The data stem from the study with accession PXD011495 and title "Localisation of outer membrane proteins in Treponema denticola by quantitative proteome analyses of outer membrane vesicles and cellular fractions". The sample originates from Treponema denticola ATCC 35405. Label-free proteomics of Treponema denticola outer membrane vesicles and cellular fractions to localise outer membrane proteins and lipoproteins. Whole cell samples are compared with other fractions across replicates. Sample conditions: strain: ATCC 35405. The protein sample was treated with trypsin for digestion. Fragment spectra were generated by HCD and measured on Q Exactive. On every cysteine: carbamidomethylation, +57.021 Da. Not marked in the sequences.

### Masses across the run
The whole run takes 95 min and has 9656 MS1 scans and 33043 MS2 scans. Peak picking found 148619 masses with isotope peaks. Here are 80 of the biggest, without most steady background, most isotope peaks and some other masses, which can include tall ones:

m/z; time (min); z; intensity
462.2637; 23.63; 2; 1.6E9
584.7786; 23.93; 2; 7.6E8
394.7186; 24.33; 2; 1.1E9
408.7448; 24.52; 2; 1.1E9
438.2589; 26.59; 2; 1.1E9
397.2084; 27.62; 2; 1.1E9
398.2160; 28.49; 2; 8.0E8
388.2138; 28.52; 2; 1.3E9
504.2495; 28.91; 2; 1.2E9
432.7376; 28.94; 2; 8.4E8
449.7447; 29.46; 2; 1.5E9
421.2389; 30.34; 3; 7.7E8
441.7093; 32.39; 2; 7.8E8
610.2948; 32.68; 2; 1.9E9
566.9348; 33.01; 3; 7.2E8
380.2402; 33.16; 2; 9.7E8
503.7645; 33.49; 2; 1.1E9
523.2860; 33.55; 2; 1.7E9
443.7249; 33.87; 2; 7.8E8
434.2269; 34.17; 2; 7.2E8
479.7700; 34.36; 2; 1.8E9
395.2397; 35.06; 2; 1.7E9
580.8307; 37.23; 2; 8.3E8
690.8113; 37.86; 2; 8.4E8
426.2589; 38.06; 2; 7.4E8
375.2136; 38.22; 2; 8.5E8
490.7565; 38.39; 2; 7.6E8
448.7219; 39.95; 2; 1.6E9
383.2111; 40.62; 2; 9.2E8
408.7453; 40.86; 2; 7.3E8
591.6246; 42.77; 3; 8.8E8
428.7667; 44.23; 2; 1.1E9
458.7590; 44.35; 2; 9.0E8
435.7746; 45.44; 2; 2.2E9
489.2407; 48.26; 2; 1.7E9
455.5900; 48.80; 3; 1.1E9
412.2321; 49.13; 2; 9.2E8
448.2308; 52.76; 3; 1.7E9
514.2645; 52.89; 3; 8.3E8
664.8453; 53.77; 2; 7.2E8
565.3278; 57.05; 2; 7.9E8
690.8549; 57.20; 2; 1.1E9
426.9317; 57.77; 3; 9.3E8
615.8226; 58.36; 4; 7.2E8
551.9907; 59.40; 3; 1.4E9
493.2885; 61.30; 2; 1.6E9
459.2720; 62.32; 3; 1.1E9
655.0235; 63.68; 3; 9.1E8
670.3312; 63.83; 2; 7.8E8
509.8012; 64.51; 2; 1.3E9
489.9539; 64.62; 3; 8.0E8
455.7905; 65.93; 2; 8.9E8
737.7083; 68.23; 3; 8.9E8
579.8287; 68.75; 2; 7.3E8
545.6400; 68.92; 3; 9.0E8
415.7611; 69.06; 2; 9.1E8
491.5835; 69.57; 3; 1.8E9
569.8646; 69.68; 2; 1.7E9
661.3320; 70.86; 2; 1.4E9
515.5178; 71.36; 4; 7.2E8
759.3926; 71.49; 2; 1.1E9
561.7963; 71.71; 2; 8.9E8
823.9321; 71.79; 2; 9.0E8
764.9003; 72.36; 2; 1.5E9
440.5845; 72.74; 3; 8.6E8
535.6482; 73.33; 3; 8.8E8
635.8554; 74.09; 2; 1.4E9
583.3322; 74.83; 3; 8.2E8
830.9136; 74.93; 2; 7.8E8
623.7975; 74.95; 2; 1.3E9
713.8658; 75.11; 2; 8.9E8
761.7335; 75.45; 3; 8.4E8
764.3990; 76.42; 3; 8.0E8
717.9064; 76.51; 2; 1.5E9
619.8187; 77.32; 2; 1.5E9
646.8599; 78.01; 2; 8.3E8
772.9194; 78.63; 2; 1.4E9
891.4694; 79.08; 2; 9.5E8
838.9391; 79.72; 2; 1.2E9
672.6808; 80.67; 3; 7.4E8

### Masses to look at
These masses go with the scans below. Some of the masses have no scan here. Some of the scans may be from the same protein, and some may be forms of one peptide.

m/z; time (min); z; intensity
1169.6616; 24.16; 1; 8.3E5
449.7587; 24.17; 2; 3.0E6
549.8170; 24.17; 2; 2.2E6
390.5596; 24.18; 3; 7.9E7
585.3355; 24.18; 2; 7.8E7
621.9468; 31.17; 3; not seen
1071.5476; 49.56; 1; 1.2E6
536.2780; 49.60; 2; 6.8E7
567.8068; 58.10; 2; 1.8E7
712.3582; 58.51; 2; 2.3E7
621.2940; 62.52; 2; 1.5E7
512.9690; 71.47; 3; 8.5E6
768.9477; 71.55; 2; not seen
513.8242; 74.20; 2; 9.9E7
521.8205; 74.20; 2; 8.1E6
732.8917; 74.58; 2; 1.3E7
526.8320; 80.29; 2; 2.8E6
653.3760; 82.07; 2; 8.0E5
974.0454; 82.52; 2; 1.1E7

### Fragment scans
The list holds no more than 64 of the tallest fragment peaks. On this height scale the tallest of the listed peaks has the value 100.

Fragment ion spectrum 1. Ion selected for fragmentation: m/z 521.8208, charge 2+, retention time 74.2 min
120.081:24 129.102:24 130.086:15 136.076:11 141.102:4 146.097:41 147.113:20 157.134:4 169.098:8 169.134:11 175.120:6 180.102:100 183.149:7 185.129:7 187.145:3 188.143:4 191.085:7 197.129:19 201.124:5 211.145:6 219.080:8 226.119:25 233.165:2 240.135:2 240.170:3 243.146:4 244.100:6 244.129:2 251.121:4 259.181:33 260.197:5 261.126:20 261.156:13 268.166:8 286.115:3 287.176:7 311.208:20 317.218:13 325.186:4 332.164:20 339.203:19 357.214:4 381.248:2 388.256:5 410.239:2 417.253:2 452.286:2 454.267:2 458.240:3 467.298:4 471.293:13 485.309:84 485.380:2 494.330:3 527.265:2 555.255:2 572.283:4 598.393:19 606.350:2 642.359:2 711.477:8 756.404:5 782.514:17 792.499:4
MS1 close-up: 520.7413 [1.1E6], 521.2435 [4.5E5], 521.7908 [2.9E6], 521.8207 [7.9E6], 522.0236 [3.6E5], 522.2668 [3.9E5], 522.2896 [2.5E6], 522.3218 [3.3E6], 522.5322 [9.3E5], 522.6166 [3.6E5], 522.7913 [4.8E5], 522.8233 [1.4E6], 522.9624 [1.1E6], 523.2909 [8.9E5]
Top candidate: LM(ox)AIIPAGLK
Match confidence: firm
From: Uncharacterized protein (TDE_2734, Q73J42)
Marked peaks:
m/z 129.10: y1-H2O
m/z 130.09: y1-NH3
m/z 147.11: y1
m/z 197.13: b2-CH4SO
m/z 226.12: int(PAG)
m/z 260.20: y2
m/z 261.13: b2
m/z 268.17: b3-CH4SO
m/z 317.22: y3
m/z 332.16: b3
m/z 339.20: int(IPAG)
m/z 381.25: b4-CH4SO
m/z 388.26: y4
m/z 485.31: y5
m/z 494.33: b5-CH4SO
m/z 598.39: y6
m/z 711.48: y7
m/z 782.51: y8

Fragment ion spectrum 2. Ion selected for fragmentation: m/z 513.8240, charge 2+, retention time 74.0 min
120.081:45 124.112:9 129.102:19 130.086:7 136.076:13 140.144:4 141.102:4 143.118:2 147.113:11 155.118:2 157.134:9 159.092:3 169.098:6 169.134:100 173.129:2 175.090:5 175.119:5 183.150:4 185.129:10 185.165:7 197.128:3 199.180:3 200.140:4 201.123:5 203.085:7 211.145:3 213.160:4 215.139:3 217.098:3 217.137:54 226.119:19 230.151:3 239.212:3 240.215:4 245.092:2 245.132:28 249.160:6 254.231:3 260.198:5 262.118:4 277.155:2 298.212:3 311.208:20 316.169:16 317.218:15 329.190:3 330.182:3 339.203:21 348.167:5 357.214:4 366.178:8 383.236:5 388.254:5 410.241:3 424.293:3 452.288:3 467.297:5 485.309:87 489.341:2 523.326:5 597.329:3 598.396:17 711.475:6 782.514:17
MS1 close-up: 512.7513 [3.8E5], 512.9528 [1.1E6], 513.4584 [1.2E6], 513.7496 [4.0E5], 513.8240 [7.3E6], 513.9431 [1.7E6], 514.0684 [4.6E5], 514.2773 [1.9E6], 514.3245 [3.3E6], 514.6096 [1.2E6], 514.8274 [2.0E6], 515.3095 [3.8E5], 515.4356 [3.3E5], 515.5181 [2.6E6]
Relative to scan 1, this peptide measures about 15.99 Da lighter. Recurring here: scan 1's y1, y2, y3, y4, y5, y6, y7 and y8. Moved by the same mass: scan 1's b2 to 245.13, b3 to 316.17.
Top candidate: LMAIIPAGLK
Match confidence: firm
From: Uncharacterized protein (TDE_2734, Q73J42)
Marked peaks:
m/z 129.10: y1-H2O
m/z 130.09: y1-NH3
m/z 147.11: y1
m/z 217.14: a2
m/z 226.12: int(PAG)
m/z 245.13: b2
m/z 260.20: y2
m/z 298.21: int(AII)
m/z 316.17: b3
m/z 317.22: y3
m/z 339.20: int(IPAG)
m/z 388.25: y4
m/z 485.31: y5
m/z 598.40: y6
m/z 711.48: y7
m/z 782.51: y8

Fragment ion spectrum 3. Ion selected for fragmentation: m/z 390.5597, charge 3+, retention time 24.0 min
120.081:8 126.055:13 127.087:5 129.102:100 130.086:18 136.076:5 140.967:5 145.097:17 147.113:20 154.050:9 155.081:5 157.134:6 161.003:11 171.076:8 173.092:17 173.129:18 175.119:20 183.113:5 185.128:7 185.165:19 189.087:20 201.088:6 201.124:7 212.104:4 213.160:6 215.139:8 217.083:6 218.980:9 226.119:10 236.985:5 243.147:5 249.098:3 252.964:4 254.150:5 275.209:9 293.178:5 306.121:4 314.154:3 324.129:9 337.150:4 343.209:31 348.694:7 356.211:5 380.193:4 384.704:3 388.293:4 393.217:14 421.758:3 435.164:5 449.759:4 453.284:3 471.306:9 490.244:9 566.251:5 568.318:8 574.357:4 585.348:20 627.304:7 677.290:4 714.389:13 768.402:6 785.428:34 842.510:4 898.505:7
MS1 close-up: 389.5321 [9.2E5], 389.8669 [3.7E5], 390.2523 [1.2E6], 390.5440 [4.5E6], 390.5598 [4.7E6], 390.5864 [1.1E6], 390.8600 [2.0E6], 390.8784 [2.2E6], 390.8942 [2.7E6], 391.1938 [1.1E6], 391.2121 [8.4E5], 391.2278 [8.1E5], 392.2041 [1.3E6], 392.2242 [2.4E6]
Top candidate: ATVIAENKPAR
Match confidence: firm
From: Uncharacterized protein (TDE_2734, Q73J42)
Marked peaks:
m/z 145.10: a2
m/z 155.08: b2-H2O
m/z 173.09: b2
m/z 175.12: y1
m/z 254.15: b3-H2O
m/z 293.18: y5^2
m/z 343.21: y3
m/z 348.69: y6-H2O^2
m/z 384.70: y7-NH3^2
m/z 393.22: y7^2
m/z 449.76: y8^2
m/z 471.31: y4
m/z 568.32: y5-NH3
m/z 585.35: y5
m/z 714.39: y6
m/z 768.40: y7-NH3
m/z 785.43: y7
m/z 898.51: y8

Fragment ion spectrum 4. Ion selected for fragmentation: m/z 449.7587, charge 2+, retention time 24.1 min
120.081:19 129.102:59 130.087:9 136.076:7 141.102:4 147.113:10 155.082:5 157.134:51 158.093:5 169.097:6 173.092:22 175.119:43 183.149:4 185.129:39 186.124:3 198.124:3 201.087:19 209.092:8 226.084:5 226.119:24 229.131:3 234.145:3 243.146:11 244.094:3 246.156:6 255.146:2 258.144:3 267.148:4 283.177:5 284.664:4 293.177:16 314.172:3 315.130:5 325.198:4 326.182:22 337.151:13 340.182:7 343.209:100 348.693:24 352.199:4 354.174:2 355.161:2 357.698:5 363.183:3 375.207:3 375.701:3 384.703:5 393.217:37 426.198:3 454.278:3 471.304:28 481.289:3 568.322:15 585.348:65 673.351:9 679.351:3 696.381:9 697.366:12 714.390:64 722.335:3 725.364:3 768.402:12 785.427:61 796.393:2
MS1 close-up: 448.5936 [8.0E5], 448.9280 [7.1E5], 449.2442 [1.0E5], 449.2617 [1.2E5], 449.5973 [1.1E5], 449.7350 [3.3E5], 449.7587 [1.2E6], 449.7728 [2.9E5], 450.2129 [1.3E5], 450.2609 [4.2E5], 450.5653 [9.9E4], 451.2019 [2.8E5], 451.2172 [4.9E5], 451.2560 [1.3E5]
Relative to scan 3, this peptide measures about 271.15 Da lighter. The two peak together, so the shorter may have broken off the longer in the ion source. The peaks in common include that scan's y1, y3, y4, y5, y5^2, y6, y7 and y7^2.
Top candidate: IAENKPAR
Match confidence: firm
From: Uncharacterized protein (TDE_2734, Q73J42)
Marked peaks:
m/z 141.10: int(PA-CO)
m/z 157.13: a2
m/z 158.09: y1-NH3
m/z 169.10: int(PA)
m/z 173.09: int(AE-CO)
m/z 175.12: y1
m/z 185.13: b2
m/z 201.09: int(AE)
m/z 226.08: int(EN-H2O)
m/z 229.13: y2-NH3
m/z 243.15: int(NK)
m/z 244.09: int(EN)
m/z 246.16: y2
m/z 284.66: y5-NH3^2
m/z 293.18: y5^2
m/z 314.17: b3
m/z 315.13: int(AEN)
m/z 325.20: y3-H2O
m/z 326.18: y3-NH3
m/z 343.21: y3
m/z 348.69: y6-H2O^2
m/z 357.70: y6^2
m/z 384.70: y7-NH3^2
m/z 393.22: y7^2
m/z 454.28: y4-NH3
m/z 471.30: y4
m/z 568.32: y5-NH3
m/z 585.35: y5
m/z 696.38: y6-H2O
m/z 697.37: y6-NH3
m/z 714.39: y6
m/z 768.40: y7-NH3
m/z 785.43: y7

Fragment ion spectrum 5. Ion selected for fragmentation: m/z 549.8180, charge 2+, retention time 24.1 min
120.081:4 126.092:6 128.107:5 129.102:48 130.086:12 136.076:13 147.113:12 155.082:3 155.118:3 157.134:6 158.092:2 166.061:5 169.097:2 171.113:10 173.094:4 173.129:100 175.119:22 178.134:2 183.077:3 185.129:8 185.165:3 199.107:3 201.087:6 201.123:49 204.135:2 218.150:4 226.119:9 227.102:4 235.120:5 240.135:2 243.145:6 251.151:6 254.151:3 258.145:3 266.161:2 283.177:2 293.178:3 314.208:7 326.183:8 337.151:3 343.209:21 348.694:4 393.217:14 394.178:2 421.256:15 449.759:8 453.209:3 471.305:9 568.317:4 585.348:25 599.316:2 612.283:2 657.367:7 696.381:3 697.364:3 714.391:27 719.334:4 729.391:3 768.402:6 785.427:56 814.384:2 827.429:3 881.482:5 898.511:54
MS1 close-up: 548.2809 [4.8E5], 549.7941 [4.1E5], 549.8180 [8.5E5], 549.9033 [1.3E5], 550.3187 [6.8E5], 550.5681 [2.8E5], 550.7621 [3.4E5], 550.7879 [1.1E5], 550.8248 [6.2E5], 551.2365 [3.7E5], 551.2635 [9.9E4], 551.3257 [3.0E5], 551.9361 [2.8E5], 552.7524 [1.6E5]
Against scan 3, the neutral mass is about 71.04 Da lighter. The two peak together, so the shorter may have broken off the longer in the ion source. The peaks in common include that scan's y4, y5, y5^2, y6, y7, y7^2, y8 and y8^2.
Top candidate: TVIAENKPAR
Match confidence: firm
From: Uncharacterized protein (TDE_2734, Q73J42)
Marked peaks:
m/z 157.13: int(IA-CO)
m/z 158.09: y1-NH3
m/z 169.10: int(PA)
m/z 173.09: int(AE-CO)
m/z 173.13: a2
m/z 175.12: y1
m/z 183.08: int(AE-H2O)
m/z 185.13: int(IA)
m/z 201.09: int(AE)
m/z 201.12: b2
m/z 243.15: int(NK)
m/z 293.18: y5^2
m/z 314.21: b3
m/z 326.18: y3-NH3
m/z 343.21: y3
m/z 348.69: y6-H2O^2
m/z 393.22: y7^2
m/z 449.76: y8^2
m/z 471.31: y4
m/z 568.32: y5-NH3
m/z 585.35: y5
m/z 696.38: y6-H2O
m/z 697.36: y6-NH3
m/z 714.39: y6
m/z 768.40: y7-NH3
m/z 785.43: y7
m/z 881.48: y8-NH3
m/z 898.51: y8

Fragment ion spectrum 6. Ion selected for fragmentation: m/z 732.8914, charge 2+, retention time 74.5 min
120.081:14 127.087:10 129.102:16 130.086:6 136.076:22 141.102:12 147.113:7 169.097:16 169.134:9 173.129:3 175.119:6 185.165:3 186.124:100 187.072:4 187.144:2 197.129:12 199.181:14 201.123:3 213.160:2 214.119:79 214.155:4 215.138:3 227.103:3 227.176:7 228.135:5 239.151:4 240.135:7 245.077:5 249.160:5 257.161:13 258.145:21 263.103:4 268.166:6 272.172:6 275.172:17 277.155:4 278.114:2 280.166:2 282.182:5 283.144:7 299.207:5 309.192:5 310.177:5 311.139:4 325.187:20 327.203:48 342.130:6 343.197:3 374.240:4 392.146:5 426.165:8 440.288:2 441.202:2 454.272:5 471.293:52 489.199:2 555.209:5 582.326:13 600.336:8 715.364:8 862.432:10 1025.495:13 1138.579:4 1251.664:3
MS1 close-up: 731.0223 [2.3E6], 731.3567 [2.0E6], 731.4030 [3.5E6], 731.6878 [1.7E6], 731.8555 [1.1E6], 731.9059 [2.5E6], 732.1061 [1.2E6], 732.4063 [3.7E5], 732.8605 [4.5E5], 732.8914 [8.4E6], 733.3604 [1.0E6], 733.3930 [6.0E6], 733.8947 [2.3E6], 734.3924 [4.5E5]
Top candidate: NVLIYFDEPVQK
Match confidence: firm
From: protein-glutamate O-methyltransferase (cheR, Q73PZ7)
Marked peaks:
m/z 120.08: immonium F
m/z 129.10: y1-H2O
m/z 130.09: y1-NH3
m/z 136.08: immonium Y
m/z 147.11: y1
m/z 169.13: int(PV-CO)
m/z 185.17: int(VL-CO)
m/z 186.12: a2
m/z 197.13: int(PV)
m/z 199.18: int(LI-CO)
m/z 213.16: int(VL)
m/z 214.12: b2
m/z 227.10: int(EP)
m/z 227.18: int(LI)
m/z 228.14: int(VQ)
m/z 245.08: int(DE)
m/z 249.16: int(IY-CO)
m/z 257.16: y2-H2O
m/z 258.15: y2-NH3
m/z 263.10: int(FD)
m/z 275.17: y2
m/z 277.16: int(IY)
m/z 283.14: int(YF-CO)
m/z 299.21: a3
m/z 309.19: b3-H2O
m/z 310.18: b3-NH3
m/z 311.14: int(YF)
m/z 325.19: int(PVQ)
m/z 327.20: b3
m/z 342.13: int(DEP)
m/z 374.24: y3
m/z 392.15: int(FDE)
m/z 426.17: int(YFD)
m/z 440.29: b4
m/z 454.27: y4-NH3
m/z 471.29: y4
m/z 489.20: int(FDEP)
m/z 555.21: int(YFDE)
m/z 582.33: y5-H2O
m/z 600.34: y5
m/z 715.36: y6
m/z 862.43: y7
m/z 1025.50: y8
m/z 1138.58: y9
m/z 1251.66: y10

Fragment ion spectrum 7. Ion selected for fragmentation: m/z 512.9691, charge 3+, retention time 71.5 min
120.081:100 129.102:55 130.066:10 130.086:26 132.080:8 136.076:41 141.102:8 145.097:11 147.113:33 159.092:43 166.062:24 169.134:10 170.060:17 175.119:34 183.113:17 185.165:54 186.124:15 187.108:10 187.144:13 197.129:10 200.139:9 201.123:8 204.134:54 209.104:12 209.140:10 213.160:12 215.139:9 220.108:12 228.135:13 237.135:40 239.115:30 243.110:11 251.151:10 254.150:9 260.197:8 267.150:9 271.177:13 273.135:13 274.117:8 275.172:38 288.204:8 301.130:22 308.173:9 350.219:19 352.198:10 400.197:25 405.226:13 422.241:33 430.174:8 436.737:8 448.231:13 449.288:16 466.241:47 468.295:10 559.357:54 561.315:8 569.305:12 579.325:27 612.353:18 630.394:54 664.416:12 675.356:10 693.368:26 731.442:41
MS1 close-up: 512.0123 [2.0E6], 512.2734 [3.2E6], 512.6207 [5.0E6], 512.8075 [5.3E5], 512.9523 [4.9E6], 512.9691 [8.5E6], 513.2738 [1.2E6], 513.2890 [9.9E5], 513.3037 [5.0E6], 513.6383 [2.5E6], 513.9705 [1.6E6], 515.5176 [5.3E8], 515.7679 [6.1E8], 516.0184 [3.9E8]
Top candidate: HTINLNLTAGTLLR
Match confidence: firm
From: Uncharacterized protein (TDE_2734, Q73J42)
Marked peaks:
m/z 175.12: y1
m/z 239.12: b2
m/z 271.18: y2-NH3
m/z 288.20: y2
m/z 352.20: b3
m/z 448.23: b4-H2O
m/z 466.24: b4
m/z 559.36: y5
m/z 561.32: b5-H2O
m/z 579.33: b5
m/z 630.39: y6
m/z 675.36: b6-H2O
m/z 693.37: b6
m/z 731.44: y7
Likely interfering peptide: VIVHYINQFFAGK, 3+, precursor 512.62. Ions: y1 147.11, y2 204.13, b2 213.16, y3 275.17, y4 422.24, b4 449.29, y5 569.31, b5 612.35

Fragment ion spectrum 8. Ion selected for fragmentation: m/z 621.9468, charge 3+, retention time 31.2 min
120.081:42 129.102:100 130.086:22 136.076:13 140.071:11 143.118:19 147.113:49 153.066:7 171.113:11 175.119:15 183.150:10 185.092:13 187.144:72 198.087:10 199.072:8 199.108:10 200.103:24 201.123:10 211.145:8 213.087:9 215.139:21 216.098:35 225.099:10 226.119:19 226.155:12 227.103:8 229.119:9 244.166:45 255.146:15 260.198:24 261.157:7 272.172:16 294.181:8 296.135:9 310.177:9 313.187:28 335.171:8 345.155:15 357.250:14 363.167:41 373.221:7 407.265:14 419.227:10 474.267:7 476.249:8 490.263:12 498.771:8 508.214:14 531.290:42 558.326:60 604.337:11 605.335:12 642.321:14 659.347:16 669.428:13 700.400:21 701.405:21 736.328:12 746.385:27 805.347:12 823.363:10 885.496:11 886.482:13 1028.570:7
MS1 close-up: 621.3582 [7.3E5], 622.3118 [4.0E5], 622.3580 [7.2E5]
Top candidate: no confident match

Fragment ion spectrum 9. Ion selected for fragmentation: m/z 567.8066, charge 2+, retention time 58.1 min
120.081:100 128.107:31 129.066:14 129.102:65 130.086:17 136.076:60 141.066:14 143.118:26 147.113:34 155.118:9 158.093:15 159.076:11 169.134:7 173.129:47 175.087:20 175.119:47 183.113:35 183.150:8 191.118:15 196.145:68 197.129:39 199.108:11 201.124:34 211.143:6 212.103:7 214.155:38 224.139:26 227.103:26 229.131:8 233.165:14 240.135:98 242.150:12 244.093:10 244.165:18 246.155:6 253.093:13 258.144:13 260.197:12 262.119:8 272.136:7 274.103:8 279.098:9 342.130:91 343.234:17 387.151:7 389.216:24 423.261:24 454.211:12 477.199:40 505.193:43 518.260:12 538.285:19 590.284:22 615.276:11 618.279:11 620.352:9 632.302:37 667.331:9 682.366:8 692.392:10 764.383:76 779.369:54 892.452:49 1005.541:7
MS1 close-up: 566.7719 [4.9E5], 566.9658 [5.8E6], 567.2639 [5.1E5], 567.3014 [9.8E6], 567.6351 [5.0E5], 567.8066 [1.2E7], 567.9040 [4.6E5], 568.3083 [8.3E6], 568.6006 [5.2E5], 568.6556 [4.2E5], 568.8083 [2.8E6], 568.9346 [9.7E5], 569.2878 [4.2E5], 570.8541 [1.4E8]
Top candidate: VTGIPEDYLK
Match confidence: firm
From: protein-glutamate O-methyltransferase (cheR, Q73PZ7)
Marked peaks:
m/z 129.10: y1-H2O
m/z 130.09: y1-NH3
m/z 136.08: immonium Y
m/z 147.11: y1
m/z 173.13: a2
m/z 183.11: b2-H2O
m/z 201.12: b2
m/z 240.14: b3-H2O
m/z 258.14: b3
m/z 260.20: y2
m/z 342.13: int(PED)
m/z 423.26: y3
m/z 505.19: int(PEDY)
m/z 538.29: y4
m/z 618.28: int(PEDYL)
m/z 667.33: y5
m/z 764.38: y6

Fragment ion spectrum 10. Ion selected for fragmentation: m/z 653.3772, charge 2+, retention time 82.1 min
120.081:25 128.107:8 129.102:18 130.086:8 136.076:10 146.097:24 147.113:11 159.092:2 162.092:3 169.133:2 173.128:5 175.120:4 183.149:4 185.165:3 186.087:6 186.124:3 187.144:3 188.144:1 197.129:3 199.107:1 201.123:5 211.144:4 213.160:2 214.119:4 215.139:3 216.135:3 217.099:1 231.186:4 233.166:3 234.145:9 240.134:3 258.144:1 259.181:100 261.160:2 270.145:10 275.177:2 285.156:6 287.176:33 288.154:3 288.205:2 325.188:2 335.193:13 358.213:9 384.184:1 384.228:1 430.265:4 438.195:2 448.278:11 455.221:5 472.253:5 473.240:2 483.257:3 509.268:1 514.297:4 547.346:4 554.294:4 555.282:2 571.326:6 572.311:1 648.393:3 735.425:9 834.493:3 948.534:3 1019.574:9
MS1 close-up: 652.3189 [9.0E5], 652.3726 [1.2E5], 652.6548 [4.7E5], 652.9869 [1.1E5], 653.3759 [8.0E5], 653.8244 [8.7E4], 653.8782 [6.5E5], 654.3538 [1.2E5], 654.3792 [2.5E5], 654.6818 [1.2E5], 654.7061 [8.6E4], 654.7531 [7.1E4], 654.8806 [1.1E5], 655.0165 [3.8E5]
Top candidate: (+26)-FLANVSTVLTSK
Match confidence: fair
Marked peaks:
m/z 120.08: immonium F
m/z 129.10: y1-H2O
m/z 130.09: y1-NH3
m/z 146.10: a1
m/z 147.11: y1
m/z 173.13: int(TV-CO)
m/z 185.17: int(VL-CO)
m/z 186.09: int(AN)
m/z 186.12: int(NV-CO)
m/z 187.14: int(LT-CO)
m/z 197.13: int(LT-H2O)
m/z 201.12: int(TV)
m/z 213.16: int(VL)
m/z 214.12: int(NV)
m/z 215.14: int(LT)
m/z 216.14: y2-H2O
m/z 234.15: y2
m/z 259.18: a2
m/z 270.15: int(VST-H2O)
m/z 285.16: int(ANV)
m/z 287.18: b2
m/z 288.15: int(VST)
m/z 335.19: y3
m/z 358.21: b3
m/z 430.27: y4-H2O
m/z 448.28: y4
m/z 472.25: b4
m/z 547.35: y5
m/z 554.29: b5-NH3
m/z 571.33: b5
m/z 648.39: y6
m/z 735.43: y7
m/z 834.49: y8
m/z 948.53: y9
m/z 1019.57: y10

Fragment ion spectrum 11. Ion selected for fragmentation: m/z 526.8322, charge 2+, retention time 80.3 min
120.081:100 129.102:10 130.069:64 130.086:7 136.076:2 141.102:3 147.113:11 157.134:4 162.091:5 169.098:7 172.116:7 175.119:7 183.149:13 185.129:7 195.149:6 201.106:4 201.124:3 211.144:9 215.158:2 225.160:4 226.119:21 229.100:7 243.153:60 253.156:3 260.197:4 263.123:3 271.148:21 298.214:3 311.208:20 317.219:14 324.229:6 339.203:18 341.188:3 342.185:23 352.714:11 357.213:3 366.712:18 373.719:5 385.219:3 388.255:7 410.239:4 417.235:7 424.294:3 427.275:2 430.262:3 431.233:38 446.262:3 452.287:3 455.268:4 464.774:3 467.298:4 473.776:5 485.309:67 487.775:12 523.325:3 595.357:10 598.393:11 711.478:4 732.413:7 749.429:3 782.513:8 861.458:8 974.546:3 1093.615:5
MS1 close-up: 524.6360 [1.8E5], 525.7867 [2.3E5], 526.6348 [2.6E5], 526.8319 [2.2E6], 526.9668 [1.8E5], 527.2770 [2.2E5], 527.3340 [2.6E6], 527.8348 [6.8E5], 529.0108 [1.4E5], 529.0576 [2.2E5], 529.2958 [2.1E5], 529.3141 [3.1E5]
Compared with scan 2, this peptide measures about 26.02 Da heavier. Recurring here: that scan's y1, y2, y3, y4, y5, y6, y7 and y8. Moved by the same mass: that scan's b2 to 271.15, b3 to 342.19.
Top candidate: (+26)-LMAIIPAGLK
Match confidence: good
From: Uncharacterized protein (TDE_2734, Q73J42)
Marked peaks:
m/z 129.10: y1-H2O
m/z 130.09: y1-NH3
m/z 147.11: y1
m/z 226.12: int(PAG)
m/z 243.15: a2
m/z 260.20: y2
m/z 271.15: b2
m/z 298.21: int(AII)
m/z 317.22: y3
m/z 324.23: int(IIP)
m/z 339.20: int(IPAG)
m/z 342.19: b3
m/z 388.26: y4
m/z 427.28: a4
m/z 455.27: b4
m/z 485.31: y5
m/z 598.39: y6
m/z 711.48: y7
m/z 782.51: y8

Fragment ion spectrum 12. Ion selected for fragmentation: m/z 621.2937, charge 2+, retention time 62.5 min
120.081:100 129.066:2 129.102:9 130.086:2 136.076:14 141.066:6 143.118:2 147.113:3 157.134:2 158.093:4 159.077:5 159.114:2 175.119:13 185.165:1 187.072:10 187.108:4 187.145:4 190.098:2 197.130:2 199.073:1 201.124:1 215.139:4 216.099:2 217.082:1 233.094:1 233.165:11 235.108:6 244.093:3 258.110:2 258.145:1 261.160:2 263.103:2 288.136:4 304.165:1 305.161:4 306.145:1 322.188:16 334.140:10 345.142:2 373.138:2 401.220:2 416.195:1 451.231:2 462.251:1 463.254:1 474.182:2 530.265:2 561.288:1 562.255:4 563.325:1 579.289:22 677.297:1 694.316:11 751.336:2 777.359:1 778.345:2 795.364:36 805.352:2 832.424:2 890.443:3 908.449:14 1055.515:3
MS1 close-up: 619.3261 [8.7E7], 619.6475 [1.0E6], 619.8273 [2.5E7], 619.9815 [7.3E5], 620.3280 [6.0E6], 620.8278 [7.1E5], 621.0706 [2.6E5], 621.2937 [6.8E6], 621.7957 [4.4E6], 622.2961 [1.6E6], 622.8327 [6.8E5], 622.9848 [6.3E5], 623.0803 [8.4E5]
Top candidate: ADFLTDQEFR
Match confidence: firm
From: protein-glutamate O-methyltransferase (cheR, Q73PZ7)
Marked peaks:
m/z 120.08: immonium F
m/z 158.09: y1-NH3
m/z 159.08: a2
m/z 175.12: y1
m/z 187.07: b2
m/z 187.15: int(LT-CO)
m/z 197.13: int(LT-H2O)
m/z 199.07: int(TD-H2O)
m/z 215.14: int(LT)
m/z 216.10: int(DQ-CO)
m/z 217.08: int(TD)
m/z 233.17: int(FL-CO)
m/z 235.11: int(DF-CO)
m/z 244.09: int(DQ)
m/z 258.11: int(QE)
m/z 261.16: int(FL)
m/z 263.10: int(DF)
m/z 305.16: y2-NH3
m/z 306.15: a3
m/z 322.19: y2
m/z 334.14: b3
m/z 345.14: int(TDQ)
m/z 373.14: int(DQE)
m/z 451.23: y3
m/z 474.18: int(TDQE)
m/z 530.27: b5-H2O
m/z 579.29: y4
m/z 677.30: y5-NH3
m/z 694.32: y5
m/z 777.36: y6-H2O
m/z 778.35: y6-NH3
m/z 795.36: y6
m/z 890.44: y7-H2O
m/z 908.45: y7
m/z 1055.52: y8

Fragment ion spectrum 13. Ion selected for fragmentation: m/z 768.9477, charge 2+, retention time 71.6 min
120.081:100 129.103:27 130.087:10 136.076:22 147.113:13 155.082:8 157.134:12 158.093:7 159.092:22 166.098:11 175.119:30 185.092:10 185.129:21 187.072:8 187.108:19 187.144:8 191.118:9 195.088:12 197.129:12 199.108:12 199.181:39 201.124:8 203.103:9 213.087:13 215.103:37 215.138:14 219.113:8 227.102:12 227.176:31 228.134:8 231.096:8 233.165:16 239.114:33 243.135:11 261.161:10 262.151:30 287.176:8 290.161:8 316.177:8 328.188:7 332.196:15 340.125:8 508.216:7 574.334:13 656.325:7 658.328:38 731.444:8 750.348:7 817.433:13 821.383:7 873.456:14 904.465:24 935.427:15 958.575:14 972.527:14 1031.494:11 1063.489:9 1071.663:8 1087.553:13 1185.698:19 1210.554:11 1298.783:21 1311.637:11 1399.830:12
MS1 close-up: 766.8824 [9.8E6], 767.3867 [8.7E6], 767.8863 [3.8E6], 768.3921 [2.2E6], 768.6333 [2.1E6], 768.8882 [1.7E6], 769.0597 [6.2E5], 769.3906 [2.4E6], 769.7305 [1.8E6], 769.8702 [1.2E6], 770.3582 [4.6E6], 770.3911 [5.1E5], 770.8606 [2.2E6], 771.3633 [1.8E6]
The same neutral mass as scan 7, in a different charge state and at about the same time. Shared peaks include scan 7's b2, y1 and y7.
Top candidate: HTINLNLTAGTLLR
Match confidence: firm
From: Uncharacterized protein (TDE_2734, Q73J42)
Marked peaks:
m/z 158.09: y1-NH3
m/z 175.12: y1
m/z 239.11: b2
m/z 731.44: y7
m/z 958.58: y9
m/z 1071.66: y10
m/z 1185.70: y11
m/z 1298.78: y12
m/z 1399.83: y13

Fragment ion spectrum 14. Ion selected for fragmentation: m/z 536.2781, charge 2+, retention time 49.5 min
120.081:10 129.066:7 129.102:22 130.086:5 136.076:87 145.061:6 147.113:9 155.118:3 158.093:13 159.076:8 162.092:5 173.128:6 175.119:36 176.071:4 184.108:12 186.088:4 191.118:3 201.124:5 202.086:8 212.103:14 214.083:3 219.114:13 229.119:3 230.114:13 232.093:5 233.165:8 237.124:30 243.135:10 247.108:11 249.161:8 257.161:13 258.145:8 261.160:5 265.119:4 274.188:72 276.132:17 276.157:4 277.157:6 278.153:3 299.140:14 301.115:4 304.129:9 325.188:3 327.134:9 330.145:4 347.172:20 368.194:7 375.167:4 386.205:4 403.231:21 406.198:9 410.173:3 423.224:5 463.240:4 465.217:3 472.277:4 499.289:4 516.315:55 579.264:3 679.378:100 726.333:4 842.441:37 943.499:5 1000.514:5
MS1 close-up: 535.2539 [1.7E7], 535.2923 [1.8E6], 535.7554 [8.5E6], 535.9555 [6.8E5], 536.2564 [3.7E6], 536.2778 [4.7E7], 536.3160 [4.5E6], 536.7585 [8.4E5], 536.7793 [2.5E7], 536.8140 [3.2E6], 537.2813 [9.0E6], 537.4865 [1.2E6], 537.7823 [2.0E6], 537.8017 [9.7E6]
Top candidate: AGTYYIEVR
Match confidence: firm
From: Uncharacterized protein (TDE_2734, Q73J42)
Marked peaks:
m/z 129.07: b2
m/z 136.08: immonium Y
m/z 158.09: y1-NH3
m/z 159.08: int(GT)
m/z 175.12: y1
m/z 201.12: int(EV-CO)
m/z 212.10: b3-H2O
m/z 229.12: int(EV)
m/z 230.11: b3
m/z 237.12: int(TY-CO)
m/z 243.14: int(IE)
m/z 247.11: int(TY-H2O)
m/z 249.16: int(YI-CO)
m/z 257.16: y2-NH3
m/z 265.12: int(TY)
m/z 274.19: y2
m/z 277.16: int(YI)
m/z 299.14: int(YY-CO)
m/z 327.13: int(YY)
m/z 375.17: b4-H2O
m/z 386.21: y3-NH3
m/z 403.23: y3
m/z 406.20: int(YIE)
m/z 463.24: y7-H2O^2
m/z 499.29: y4-NH3
m/z 516.32: y4
m/z 679.38: y5
m/z 842.44: y6
m/z 1000.51: y8

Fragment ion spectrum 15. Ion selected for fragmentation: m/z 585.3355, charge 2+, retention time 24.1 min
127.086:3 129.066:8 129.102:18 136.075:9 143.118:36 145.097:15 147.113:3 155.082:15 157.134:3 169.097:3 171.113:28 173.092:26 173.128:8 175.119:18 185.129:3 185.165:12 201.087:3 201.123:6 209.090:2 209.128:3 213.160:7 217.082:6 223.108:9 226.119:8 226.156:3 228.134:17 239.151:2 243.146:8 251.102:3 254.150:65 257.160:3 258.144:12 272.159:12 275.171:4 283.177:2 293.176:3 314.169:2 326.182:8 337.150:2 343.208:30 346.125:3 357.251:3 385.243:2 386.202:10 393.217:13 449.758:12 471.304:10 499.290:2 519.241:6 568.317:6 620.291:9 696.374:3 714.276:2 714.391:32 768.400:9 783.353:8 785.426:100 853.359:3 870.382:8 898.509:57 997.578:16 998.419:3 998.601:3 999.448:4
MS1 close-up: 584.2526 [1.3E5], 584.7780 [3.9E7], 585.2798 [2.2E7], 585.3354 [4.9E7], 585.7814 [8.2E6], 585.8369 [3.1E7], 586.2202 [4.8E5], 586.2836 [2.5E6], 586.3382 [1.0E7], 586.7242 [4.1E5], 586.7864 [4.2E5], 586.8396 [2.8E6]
The same neutral mass as scan 3, in a different charge state and at about the same time. Recurring here: scan 3's y3, y4, y5^2, y6, y7, y7^2, y8 and y8^2.
Top candidate: ATVIAENKPAR
Match confidence: firm
From: Uncharacterized protein (TDE_2734, Q73J42)
Marked peaks:
m/z 145.10: a2
m/z 155.08: b2-H2O
m/z 157.13: int(IA-CO)
m/z 169.10: int(PA)
m/z 173.09: b2
m/z 173.13: int(TV-CO)
m/z 175.12: y1
m/z 185.13: int(IA)
m/z 185.17: int(VI-CO)
m/z 201.09: int(AE)
m/z 201.12: int(TV)
m/z 213.16: int(VI)
m/z 226.16: int(KP)
m/z 243.15: int(NK)
m/z 254.15: b3-H2O
m/z 272.16: b3
m/z 293.18: y5^2
m/z 314.17: int(IAE)
m/z 326.18: y3-NH3
m/z 343.21: y3
m/z 357.25: a4
m/z 385.24: b4
m/z 393.22: y7^2
m/z 449.76: y8^2
m/z 471.30: y4
m/z 499.29: y9^2
m/z 568.32: y5-NH3
m/z 696.37: y6-H2O
m/z 714.39: y6
m/z 768.40: y7-NH3
m/z 785.43: y7
m/z 898.51: y8
m/z 997.58: y9
Likely interfering peptide: VAGASYTDEQK, 2+, precursor 584.78. Ions: y1 147.11, b2 171.11, b3 228.13, y2 275.17, b5 386.20, y4 519.24, y5 620.29, y6 783.35, y7 870.38

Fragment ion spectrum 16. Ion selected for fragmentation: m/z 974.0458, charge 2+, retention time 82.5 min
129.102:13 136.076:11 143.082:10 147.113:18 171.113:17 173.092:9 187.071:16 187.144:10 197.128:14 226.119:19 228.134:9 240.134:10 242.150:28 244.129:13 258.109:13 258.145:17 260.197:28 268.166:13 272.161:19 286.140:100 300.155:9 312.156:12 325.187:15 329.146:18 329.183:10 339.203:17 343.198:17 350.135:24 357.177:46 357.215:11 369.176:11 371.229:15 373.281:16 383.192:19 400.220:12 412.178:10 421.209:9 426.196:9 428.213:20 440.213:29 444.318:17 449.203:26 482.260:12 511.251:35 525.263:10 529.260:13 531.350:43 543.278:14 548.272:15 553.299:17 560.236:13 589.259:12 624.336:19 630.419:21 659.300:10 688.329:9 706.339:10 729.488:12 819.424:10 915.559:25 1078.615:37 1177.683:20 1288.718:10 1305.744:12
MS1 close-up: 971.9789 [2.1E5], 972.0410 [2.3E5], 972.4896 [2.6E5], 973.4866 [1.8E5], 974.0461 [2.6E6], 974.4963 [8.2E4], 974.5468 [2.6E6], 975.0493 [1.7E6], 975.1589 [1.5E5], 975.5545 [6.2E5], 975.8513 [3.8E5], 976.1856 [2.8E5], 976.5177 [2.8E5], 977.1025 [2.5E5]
Top candidate: ADVAATLQVYGEVVSAIIK
Match confidence: firm
From: Uncharacterized protein (TDE_2734, Q73J42)
Marked peaks:
m/z 129.10: y1-H2O
m/z 136.08: immonium Y
m/z 143.08: int(AA)
m/z 147.11: y1
m/z 171.11: int(VA)
m/z 173.09: int(AT)
m/z 187.07: b2
m/z 226.12: int(AAT-H2O)
m/z 228.13: int(QV)
m/z 242.15: int(LQ)
m/z 244.13: int(AAT)
m/z 258.15: a3
m/z 260.20: y2
m/z 272.16: int(SAI)
m/z 286.14: b3
m/z 325.19: int(TLQ-H2O)
m/z 329.18: a4
m/z 343.20: int(TLQ)
m/z 350.14: int(YGE)
m/z 357.18: b4
m/z 357.22: int(AATL)
m/z 371.23: int(VSAI)
m/z 373.28: y3
m/z 400.22: a5
m/z 428.21: b5
m/z 444.32: y4
m/z 449.20: int(VYGE)
m/z 511.25: b6-H2O
m/z 529.26: b6
m/z 531.35: y5
m/z 624.34: b7-H2O
m/z 630.42: y6
m/z 729.49: y7
m/z 915.56: y9
m/z 1078.62: y10
m/z 1177.68: y11
m/z 1288.72: y12-NH3
m/z 1305.74: y12

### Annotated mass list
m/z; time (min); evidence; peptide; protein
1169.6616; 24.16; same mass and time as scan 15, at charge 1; ATVIAENKPAR; Uncharacterized protein (Q73J42)
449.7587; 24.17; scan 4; IAENKPAR; Uncharacterized protein (Q73J42)
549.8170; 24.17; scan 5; TVIAENKPAR; Uncharacterized protein (Q73J42)
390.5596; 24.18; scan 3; ATVIAENKPAR; Uncharacterized protein (Q73J42)
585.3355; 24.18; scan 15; ATVIAENKPAR; Uncharacterized protein (Q73J42)
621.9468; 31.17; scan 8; not assigned; -
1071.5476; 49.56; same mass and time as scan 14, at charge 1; AGTYYIEVR; Uncharacterized protein (Q73J42)
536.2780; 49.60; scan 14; AGTYYIEVR; Uncharacterized protein (Q73J42)
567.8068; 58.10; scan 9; VTGIPEDYLK; cheR
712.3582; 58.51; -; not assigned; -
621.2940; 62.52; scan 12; ADFLTDQEFR; cheR
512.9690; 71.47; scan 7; HTINLNLTAGTLLR; Uncharacterized protein (Q73J42)
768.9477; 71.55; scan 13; HTINLNLTAGTLLR; Uncharacterized protein (Q73J42)
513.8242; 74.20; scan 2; LMAIIPAGLK; Uncharacterized protein (Q73J42)
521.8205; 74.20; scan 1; LM(ox)AIIPAGLK; Uncharacterized protein (Q73J42)
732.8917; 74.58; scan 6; NVLIYFDEPVQK; cheR
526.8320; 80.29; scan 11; (+26)-LMAIIPAGLK; Uncharacterized protein (Q73J42)
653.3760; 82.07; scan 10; (+26)-FLANVSTVLTSK (uncertain); -
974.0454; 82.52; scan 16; ADVAATLQVYGEVVSAIIK; Uncharacterized protein (Q73J42)

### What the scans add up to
- Scans 1, 2, 3, 4, 5, 7, 11, 13, 14, 15 and 16: 7 peptides of Uncharacterized protein (TDE_2734, Q73J42). These scans cover residues 47-65, 97-110 and 181-210 of its 236 residues.
- Scans 6, 9 and 12: 3 peptides of protein-glutamate O-methyltransferase (cheR, Q73PZ7). These scans cover residues 2-11, 162-171 and 214-225 of its 271 residues.